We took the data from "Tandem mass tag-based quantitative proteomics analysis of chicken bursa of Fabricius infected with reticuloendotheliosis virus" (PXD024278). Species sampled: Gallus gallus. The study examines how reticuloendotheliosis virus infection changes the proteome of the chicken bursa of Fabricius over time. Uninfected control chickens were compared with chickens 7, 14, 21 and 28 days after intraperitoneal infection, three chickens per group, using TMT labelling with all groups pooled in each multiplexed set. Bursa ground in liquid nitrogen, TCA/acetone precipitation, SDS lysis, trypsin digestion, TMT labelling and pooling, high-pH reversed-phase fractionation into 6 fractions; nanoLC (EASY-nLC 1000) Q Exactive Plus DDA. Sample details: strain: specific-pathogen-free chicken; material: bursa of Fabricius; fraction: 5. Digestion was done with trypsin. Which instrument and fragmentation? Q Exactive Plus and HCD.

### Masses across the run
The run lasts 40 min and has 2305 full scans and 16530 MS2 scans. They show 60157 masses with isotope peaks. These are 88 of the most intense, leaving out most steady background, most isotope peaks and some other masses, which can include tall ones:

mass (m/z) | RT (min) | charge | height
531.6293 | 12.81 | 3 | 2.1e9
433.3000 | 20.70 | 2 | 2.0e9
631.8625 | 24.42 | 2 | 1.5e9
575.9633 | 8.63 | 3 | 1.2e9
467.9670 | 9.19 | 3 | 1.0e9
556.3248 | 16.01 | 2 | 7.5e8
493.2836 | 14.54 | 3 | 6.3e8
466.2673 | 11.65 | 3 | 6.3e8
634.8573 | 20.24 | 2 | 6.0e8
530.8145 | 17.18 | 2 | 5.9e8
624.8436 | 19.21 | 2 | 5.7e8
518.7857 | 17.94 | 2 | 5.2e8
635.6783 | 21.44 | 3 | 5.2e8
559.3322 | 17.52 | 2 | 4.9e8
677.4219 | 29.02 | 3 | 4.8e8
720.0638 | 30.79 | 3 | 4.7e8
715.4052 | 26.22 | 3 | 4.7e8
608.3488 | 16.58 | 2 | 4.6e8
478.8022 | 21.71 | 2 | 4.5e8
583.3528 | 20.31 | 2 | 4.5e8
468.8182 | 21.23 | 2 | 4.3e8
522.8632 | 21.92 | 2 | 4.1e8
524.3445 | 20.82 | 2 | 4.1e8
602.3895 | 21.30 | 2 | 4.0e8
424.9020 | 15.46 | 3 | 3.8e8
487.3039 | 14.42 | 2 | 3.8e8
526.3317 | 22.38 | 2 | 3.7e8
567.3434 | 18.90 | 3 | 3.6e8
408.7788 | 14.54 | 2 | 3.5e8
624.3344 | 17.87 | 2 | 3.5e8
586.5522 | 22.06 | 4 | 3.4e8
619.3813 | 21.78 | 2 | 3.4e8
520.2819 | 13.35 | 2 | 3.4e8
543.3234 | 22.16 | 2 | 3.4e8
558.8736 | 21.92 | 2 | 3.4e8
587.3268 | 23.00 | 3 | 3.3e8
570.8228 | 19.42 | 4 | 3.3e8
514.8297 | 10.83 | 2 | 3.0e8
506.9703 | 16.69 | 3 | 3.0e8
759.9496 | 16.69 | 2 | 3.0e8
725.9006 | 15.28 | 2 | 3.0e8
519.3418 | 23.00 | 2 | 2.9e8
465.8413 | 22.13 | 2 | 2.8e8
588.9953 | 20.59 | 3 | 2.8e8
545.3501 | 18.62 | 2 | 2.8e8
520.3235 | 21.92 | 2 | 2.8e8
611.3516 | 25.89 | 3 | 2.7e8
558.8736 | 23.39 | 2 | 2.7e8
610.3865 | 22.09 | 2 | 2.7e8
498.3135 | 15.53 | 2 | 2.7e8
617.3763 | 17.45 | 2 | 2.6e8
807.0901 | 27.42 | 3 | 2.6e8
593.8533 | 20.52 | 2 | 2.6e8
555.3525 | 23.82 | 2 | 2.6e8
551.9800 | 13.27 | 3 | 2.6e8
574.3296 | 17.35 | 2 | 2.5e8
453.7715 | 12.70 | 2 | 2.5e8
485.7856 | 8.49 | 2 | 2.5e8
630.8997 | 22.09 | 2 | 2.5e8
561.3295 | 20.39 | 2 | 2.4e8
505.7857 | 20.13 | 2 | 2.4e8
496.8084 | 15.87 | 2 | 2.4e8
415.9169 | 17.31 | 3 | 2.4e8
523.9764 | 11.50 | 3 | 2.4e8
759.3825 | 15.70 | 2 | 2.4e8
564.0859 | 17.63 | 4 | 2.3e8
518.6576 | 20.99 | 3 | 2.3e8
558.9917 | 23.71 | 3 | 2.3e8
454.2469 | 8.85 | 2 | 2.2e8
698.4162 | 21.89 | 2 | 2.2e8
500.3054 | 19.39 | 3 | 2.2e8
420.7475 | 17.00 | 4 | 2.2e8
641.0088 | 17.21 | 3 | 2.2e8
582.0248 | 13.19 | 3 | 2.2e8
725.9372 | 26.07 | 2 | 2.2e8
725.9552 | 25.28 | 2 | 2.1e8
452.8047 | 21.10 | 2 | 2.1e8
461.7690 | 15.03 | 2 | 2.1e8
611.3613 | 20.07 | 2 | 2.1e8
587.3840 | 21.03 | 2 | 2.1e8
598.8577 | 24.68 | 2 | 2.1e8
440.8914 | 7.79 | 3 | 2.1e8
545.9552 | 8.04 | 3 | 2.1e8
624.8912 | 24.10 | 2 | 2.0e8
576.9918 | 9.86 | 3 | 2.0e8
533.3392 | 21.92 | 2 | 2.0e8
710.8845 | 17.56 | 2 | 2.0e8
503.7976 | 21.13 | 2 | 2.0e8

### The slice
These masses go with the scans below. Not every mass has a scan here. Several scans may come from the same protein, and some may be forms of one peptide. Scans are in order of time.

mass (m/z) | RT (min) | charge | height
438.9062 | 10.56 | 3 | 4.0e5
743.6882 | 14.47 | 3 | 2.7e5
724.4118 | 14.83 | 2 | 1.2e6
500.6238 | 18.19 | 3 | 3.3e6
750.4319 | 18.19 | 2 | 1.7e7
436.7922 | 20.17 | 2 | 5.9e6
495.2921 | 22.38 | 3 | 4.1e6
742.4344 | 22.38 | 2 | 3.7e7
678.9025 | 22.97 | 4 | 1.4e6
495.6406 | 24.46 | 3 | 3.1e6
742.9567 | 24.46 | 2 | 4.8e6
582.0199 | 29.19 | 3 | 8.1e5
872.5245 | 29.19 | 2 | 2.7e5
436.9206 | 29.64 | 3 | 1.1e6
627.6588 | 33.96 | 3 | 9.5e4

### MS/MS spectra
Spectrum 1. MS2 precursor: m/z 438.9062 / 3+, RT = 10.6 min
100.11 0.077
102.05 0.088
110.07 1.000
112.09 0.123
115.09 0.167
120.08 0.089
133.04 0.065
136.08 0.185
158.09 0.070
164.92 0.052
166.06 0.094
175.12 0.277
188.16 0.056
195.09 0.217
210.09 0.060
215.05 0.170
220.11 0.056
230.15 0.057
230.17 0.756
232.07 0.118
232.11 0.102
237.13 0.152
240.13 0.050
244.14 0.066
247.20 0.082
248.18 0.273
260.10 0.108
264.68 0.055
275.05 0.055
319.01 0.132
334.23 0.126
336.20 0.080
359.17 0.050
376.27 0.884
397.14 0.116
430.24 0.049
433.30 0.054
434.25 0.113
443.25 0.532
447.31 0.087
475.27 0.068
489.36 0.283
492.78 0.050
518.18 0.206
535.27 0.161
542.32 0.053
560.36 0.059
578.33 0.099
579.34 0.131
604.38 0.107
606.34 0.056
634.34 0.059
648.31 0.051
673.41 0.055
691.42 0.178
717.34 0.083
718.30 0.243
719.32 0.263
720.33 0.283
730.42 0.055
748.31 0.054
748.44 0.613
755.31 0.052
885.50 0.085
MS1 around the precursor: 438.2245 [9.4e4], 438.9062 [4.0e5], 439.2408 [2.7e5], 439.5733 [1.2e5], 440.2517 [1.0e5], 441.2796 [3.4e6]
Proposed peptide: AC(+57.02)VVHGSDLK(+229.16)
Posterior probability: 0.99
Protein: Sodium/potassium-transporting ATPase subunit alpha-1 (ATP1A1, P09572) (or a close relative)
Peak labels:
376.27 y1+
489.36 y2+
604.38 y3+
691.42 y4+
748.44 y5+
885.50 y6+
443.25 y6++
492.78 y7++
542.32 y8++
232.07 b2+
673.41 y4-H2O+
730.42 y5-H2O+
434.25 y6-H2O++
195.09 internal HG
232.11 internal C(+57.02)V-CO
237.13 internal VH
260.10 internal C(+57.02)V
336.20 internal VVH
359.17 internal C(+57.02)VV
397.14 internal HGSD
110.07 imm. H
133.04 imm. C(cam)
230.17 cleaved tag

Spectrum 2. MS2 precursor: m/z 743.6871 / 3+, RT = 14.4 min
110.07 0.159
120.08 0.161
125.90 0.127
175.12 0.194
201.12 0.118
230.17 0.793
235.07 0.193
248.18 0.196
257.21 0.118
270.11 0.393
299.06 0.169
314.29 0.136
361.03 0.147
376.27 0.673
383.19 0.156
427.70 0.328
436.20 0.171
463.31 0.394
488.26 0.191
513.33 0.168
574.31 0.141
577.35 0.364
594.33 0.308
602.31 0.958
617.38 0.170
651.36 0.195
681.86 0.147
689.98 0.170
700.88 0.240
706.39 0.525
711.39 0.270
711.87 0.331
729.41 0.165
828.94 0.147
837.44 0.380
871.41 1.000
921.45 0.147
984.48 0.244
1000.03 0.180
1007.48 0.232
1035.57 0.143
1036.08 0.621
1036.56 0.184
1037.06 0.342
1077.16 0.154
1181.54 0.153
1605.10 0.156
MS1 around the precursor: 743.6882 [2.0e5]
Proposed peptide: (+229.16)-SGNNPGDISSSM(+15.99)MENSK(+229.16)
Posterior probability: 0.95
Alternative assignments: (+229.16)-SGNNPGDISSSMM(+15.99)ENSK(+229.16), 0.05
These differ only in where the modification sits.
Protein: Acetyl-CoA acyltransferase 1 (ACAA1, A0A8V1AB84)
Peak labels (best match):
376.27 y1+
463.31 y2+
577.35 y3+
706.39 y4+
837.44 y5+
488.26 b3+
602.31 b4+
871.41 b7+
984.48 b8+
574.31 a4+
270.11 internal PGD
383.19 internal PGDI
230.17 cleaved tag

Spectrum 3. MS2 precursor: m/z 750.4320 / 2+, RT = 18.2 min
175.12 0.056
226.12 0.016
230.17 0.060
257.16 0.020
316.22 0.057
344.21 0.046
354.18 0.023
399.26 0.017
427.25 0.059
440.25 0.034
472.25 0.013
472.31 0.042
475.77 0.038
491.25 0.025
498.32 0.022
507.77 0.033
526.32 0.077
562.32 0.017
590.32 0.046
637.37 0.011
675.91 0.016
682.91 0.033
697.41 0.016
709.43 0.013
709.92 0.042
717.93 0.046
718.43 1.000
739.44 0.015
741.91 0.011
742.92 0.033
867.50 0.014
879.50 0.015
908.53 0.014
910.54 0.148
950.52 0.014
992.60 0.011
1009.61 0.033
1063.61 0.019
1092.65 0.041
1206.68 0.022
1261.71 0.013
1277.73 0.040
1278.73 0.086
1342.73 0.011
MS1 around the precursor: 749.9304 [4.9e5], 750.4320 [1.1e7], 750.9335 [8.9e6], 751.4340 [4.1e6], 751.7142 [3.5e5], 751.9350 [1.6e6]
Proposed peptide: (+229.16)-NM(+15.99)VPQQALVVR
Posterior probability: 0.90
Protein: Sodium/potassium-transporting ATPase subunit alpha-1 (ATP1A1, P09572)
Peak labels:
175.12 y1+
910.54 y8+
1009.61 y9+
344.21 b1+
491.25 b2+
590.32 b3+
257.16 y2-NH3+
1092.65 y10-CH4SO+
427.25 b2-CH4SO+
526.32 b3-CH4SO+
950.52 b7-CH4SO+
1063.61 b8-CH4SO+
316.22 a1+
562.32 a3+
718.43 precursor-CH4SO++
741.91 precursor-NH3++
230.17 cleaved tag

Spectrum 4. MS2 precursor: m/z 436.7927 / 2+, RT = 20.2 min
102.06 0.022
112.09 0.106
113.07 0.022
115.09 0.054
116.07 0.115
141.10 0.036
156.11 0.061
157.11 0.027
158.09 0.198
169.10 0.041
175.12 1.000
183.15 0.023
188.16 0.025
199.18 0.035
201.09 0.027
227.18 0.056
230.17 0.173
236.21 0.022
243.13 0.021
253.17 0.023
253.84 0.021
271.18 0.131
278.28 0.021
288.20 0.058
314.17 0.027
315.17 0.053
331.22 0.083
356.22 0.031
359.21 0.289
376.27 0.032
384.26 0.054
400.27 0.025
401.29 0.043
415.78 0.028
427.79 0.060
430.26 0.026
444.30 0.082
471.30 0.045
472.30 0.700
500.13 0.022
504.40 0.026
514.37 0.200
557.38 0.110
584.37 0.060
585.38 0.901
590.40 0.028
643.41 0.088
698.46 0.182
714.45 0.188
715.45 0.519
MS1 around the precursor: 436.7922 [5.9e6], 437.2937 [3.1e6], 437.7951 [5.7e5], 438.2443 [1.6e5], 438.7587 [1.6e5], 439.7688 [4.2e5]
Proposed peptide: not identified

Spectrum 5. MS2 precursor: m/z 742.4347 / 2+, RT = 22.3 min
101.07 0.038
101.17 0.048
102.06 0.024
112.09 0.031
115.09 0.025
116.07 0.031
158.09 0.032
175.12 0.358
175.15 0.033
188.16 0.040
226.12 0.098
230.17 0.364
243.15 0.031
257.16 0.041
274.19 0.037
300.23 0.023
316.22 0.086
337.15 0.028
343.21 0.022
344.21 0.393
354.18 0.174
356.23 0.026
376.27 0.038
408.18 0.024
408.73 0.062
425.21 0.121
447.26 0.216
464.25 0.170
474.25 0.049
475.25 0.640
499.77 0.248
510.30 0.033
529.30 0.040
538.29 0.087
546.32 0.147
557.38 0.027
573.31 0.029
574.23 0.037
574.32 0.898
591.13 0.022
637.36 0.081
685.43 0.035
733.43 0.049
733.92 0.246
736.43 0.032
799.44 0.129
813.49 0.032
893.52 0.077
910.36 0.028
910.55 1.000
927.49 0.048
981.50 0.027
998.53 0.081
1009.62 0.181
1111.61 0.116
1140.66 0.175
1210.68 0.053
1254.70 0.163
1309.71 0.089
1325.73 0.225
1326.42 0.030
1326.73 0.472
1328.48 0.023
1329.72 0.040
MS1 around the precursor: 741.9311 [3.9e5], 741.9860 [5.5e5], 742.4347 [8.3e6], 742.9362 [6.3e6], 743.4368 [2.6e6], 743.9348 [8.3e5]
Against scan 3, this peptide measures about 15.99 Da lighter. The peaks in common include scan 3's b1+, y1+, y8+ and y9+. Moved by the same mass: scan 3's b2+ to 475.25, b3+ to 574.32.
Proposed peptide: (+229.16)-NMVPQQALVVR
Posterior probability: 0.99
Protein: Sodium/potassium-transporting ATPase subunit alpha-1 (ATP1A1, P09572)
Peak labels:
175.12 y1+
274.19 y2+
557.38 y5+
685.43 y6+
813.49 y7+
910.55 y8+
1009.62 y9+
1140.66 y10+
344.21 b1+
475.25 b2+
574.32 b3+
799.44 b5+
927.49 b6+
998.53 b7+
1111.61 b8+
1210.68 b9+
158.09 y1-NH3+
257.16 y2-NH3+
356.23 y3-NH3+
893.52 y8-NH3+
981.50 b7-NH3+
316.22 a1+
447.26 a2+
546.32 a3+
733.43 precursor-H2O++
733.92 precursor-NH3++
226.12 internal PQ
354.18 internal PQQ
425.21 internal PQQA
538.29 internal PQQAL
637.36 internal PQQALV
101.07 imm. Q
112.09 imm. R-NH3
230.17 cleaved tag

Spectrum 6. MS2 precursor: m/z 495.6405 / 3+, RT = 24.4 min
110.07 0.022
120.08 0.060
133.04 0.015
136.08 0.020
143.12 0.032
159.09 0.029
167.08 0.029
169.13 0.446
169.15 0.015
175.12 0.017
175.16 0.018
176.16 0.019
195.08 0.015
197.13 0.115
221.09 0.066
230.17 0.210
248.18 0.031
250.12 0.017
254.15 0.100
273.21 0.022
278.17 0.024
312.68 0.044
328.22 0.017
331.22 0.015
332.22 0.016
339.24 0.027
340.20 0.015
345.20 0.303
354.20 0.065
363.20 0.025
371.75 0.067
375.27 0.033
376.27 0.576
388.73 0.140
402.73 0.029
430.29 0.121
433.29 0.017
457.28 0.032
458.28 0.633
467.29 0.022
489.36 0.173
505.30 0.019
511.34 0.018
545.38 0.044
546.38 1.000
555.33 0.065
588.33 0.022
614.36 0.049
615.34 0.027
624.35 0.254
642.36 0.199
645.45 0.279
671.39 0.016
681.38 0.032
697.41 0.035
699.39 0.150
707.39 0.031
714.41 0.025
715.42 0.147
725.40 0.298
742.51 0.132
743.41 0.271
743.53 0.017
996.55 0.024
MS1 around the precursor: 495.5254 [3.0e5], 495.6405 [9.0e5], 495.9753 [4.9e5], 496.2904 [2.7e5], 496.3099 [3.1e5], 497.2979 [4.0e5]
Proposed peptide: (+229.16)-DLPSTPVGIK(+229.16)
Posterior probability: 0.99
Protein: Chromatin assembly factor 1 subunit B (CHAF1B, Q5R1S9)
Peak labels:
376.27 y1+
489.36 y2+
546.38 y3+
645.45 y4+
742.51 y5+
371.75 y5++
345.20 b1+
458.28 b2+
555.33 b3+
642.36 b4+
743.41 b5+
996.55 b8+
457.28 y7-NH3++
624.35 b4-H2O+
725.40 b5-H2O+
430.29 a2+
715.42 a5+
169.13 internal PV-CO
197.13 internal PV
254.15 internal PVG
230.17 cleaved tag

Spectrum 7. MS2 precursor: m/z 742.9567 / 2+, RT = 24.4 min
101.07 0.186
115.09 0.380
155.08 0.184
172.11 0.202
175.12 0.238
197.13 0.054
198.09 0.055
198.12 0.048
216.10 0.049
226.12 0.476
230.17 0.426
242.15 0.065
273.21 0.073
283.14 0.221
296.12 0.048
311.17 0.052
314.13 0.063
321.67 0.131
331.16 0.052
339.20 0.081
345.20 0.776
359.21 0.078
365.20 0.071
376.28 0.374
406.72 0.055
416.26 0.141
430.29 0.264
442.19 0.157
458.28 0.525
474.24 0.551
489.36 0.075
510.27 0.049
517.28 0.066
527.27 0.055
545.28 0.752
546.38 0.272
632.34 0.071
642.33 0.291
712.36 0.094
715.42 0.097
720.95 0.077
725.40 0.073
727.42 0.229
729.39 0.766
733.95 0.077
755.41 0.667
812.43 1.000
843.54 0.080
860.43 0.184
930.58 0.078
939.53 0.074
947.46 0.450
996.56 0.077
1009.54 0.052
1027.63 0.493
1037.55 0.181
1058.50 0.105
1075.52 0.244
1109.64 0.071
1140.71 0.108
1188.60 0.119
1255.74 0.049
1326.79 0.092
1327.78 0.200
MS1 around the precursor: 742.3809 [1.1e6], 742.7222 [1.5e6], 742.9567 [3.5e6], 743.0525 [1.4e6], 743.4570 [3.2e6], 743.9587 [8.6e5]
Same neutral mass as scan 6, at another charge and at about the same time. Shared peaks include scan 6's b1+, b2+, b8+, y1+, y2+ and y3+.
Proposed peptide: (+229.16)-DLPSTPVGIK(+229.16)
Posterior probability: 0.99
Protein: Chromatin assembly factor 1 subunit B (CHAF1B, Q5R1S9)
Peak labels:
376.28 y1+
489.36 y2+
546.38 y3+
843.54 y6+
930.58 y7+
1027.63 y8+
1140.71 y9+
345.20 b1+
458.28 b2+
939.53 b7+
996.56 b8+
1109.64 b9+
725.40 b5-H2O+
430.29 a2+
733.95 precursor-H2O++
230.17 cleaved tag
Further peaks fit a co-eluting peptide: (+229.16)-EDAPLGPQLQSMPSEQIR, charge 3, m/z 742.39; its peaks: y1+ 175.12, y3+ 416.26, b2+ 474.24, b3+ 545.28, y5+ 632.34, b4+ 642.33, y6+ 729.39, b5+ 755.41, b6+ 812.43, y7+ 860.43, y8+ 947.46, b8+ 1037.55, y9+ 1075.52, y10+ 1188.60

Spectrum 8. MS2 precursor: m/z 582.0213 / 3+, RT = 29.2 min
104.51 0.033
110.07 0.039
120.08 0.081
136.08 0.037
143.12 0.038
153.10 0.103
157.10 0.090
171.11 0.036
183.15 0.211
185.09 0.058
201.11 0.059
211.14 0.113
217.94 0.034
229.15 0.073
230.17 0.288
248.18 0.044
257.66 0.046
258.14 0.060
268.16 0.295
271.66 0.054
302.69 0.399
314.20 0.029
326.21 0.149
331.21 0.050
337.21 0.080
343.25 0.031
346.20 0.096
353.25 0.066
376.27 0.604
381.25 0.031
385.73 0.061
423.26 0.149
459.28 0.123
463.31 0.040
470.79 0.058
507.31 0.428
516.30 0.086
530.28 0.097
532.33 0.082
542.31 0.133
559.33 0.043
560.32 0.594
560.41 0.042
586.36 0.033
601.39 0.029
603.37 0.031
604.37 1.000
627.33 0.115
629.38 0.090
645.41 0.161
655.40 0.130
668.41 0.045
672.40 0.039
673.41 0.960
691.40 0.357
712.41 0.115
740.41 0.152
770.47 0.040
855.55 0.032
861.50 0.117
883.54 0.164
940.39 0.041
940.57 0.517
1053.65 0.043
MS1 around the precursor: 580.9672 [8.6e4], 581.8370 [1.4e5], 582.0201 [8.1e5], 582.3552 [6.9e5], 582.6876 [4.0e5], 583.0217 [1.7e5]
Proposed peptide: (+229.16)-TQTLPLGLSPMK(+229.16)
Posterior probability: 0.99
Protein: Golgi associated, gamma adaptin ear containing, ARF binding protein 2 (GGA2, A0A8V0Z1L8)
Peak labels:
376.27 y1+
507.31 y2+
604.37 y3+
302.69 y3++
691.40 y4+
346.20 y4++
861.50 y6+
331.21 b1+
459.28 b2+
560.32 b3+
673.41 b4+
883.54 b6+
940.57 b7+
1053.65 b8+
586.36 y3-H2O+
542.31 b3-H2O+
655.40 b4-H2O+
532.33 a3+
645.41 a4+
855.55 a6+
143.12 internal LG-CO
157.10 internal SP-CO
171.11 internal LG
183.15 internal LP-CO
185.09 internal SP
211.14 internal LP
258.14 internal GLS
268.16 internal PLG
230.17 cleaved tag

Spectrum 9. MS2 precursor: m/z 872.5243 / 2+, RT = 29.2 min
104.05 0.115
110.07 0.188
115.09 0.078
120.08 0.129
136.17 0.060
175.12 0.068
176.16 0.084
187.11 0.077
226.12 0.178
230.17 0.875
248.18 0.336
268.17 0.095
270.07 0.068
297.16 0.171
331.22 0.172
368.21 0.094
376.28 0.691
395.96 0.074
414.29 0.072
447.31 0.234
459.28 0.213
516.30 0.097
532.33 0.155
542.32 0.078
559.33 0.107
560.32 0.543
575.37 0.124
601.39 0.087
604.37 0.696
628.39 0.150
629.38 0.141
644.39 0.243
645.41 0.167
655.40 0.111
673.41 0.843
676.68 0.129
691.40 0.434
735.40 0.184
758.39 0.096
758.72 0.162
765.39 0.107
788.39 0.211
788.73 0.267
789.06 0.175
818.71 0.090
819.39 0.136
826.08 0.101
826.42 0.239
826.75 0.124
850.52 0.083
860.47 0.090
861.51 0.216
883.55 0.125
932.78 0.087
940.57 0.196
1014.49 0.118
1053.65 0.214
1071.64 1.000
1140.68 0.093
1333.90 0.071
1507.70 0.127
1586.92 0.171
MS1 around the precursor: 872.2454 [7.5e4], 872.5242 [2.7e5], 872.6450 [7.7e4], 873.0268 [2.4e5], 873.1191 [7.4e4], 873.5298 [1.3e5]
Same neutral mass as scan 8, in a different charge state and at about the same time. Shared peaks include scan 8's b4+, b6+, b7+, b8+, y1+, y3+, y4+ and y6+.
Proposed peptide: (+229.16)-TQTLPLGLSPMK(+229.16)
Posterior probability: 0.99
Protein: Golgi associated, gamma adaptin ear containing, ARF binding protein 2 (GGA2, A0A8V0Z1L8)
Peak labels:
376.28 y1+
604.37 y3+
691.40 y4+
861.51 y6+
1071.64 y8+
331.22 b1+
459.28 b2+
560.32 b3+
673.41 b4+
883.55 b6+
940.57 b7+
1053.65 b8+
1140.68 b9+
542.32 b3-H2O+
655.40 b4-H2O+
532.33 a3+
645.41 a4+
268.17 internal PLG
104.05 imm. M
230.17 cleaved tag

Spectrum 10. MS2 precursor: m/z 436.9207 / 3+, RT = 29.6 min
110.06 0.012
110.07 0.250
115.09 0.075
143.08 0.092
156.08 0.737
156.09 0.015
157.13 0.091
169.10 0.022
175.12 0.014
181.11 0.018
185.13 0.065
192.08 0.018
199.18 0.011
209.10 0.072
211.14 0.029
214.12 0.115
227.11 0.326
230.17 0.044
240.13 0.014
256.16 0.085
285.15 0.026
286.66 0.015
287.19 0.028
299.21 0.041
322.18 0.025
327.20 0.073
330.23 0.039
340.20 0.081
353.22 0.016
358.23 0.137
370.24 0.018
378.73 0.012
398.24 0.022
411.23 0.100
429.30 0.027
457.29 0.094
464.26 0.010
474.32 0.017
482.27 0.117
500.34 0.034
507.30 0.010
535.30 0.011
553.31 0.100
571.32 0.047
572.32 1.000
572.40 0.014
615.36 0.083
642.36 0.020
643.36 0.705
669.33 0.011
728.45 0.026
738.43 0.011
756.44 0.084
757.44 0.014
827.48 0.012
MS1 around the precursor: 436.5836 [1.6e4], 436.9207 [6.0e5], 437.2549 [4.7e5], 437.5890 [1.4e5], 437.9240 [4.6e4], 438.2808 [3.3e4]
Proposed peptide: (+229.16)-GLDQLSPPPR
Posterior probability: 0.90
Protein: Golgi associated, gamma adaptin ear containing, ARF binding protein 2 (GGA2, A0A8V0Z1L8)
Peak labels:
175.12 y1+
553.31 y5+
287.19 b1+
643.36 b4+
756.44 b5+
535.30 y5-H2O+
738.43 b5-H2O+
615.36 a4+
728.45 a5+
230.17 cleaved tag

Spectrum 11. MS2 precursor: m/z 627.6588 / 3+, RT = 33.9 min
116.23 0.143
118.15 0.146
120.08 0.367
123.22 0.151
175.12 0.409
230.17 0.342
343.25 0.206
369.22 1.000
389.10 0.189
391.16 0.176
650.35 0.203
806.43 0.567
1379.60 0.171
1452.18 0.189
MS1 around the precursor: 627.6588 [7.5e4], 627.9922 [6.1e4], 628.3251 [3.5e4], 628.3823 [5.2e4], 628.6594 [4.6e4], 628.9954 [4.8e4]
Proposed peptide: (+229.16)-LC(+57.02)FVGLM(+15.99)SMIDPPR
Posterior probability: 0.45
Alternative assignments: (+229.16)-LC(+57.02)FVGLMSM(+15.99)IDPPR, 0.35; another sequence or form, 0.20
These differ only in where the modification sits.
Protein: Sodium/potassium-transporting ATPase subunit alpha-1 (ATP1A1, P09572) (or a close relative)
Peak labels (best match):
175.12 y1+
369.22 y3+
343.25 b1+
650.35 b3+
806.43 b5+
120.08 imm. F
230.17 cleaved tag

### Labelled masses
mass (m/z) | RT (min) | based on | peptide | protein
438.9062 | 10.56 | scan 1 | AC(+57.02)VVHGSDLK(+229.16) | ATP1A1 (or a close relative)
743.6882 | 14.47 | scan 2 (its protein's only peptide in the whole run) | (+229.16)-SGNNPGDISSSM(+15.99)MENSK(+229.16) (site uncertain) | ACAA1 (rests on one peptide)
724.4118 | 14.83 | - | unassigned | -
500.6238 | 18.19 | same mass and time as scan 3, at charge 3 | (+229.16)-NM(+15.99)VPQQALVVR | ATP1A1
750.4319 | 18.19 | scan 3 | (+229.16)-NM(+15.99)VPQQALVVR | ATP1A1
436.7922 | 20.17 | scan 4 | unassigned | -
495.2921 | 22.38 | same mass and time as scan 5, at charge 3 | (+229.16)-NMVPQQALVVR | ATP1A1
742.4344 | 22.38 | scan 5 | (+229.16)-NMVPQQALVVR | ATP1A1
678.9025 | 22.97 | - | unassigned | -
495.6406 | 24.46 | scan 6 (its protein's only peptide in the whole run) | (+229.16)-DLPSTPVGIK(+229.16) | CHAF1B (rests on one peptide)
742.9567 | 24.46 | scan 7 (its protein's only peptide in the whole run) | (+229.16)-DLPSTPVGIK(+229.16) | CHAF1B (rests on one peptide)
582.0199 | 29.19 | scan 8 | (+229.16)-TQTLPLGLSPMK(+229.16) | GGA2
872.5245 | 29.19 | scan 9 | (+229.16)-TQTLPLGLSPMK(+229.16) | GGA2
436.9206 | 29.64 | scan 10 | (+229.16)-GLDQLSPPPR | GGA2
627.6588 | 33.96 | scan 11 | (+229.16)-LC(+57.02)FVGLM(+15.99)SMIDPPR (site uncertain) | ATP1A1 (or a close relative)

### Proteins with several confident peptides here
- Scans 1, 3, 5 and 11: 3 peptides of Sodium/potassium-transporting ATPase subunit alpha-1 (ATP1A1, P09572). These scans cover residues 161-171, 581-594 and 660-669 of its 1021 residues. 2 of the peptides could also come from a close relative.
- Scans 8, 9 and 10: 2 peptides of Golgi associated, gamma adaptin ear containing, ARF binding protein 2 (GGA2, A0A8V0Z1L8). These scans cover residues 433-454 of its 633 residues.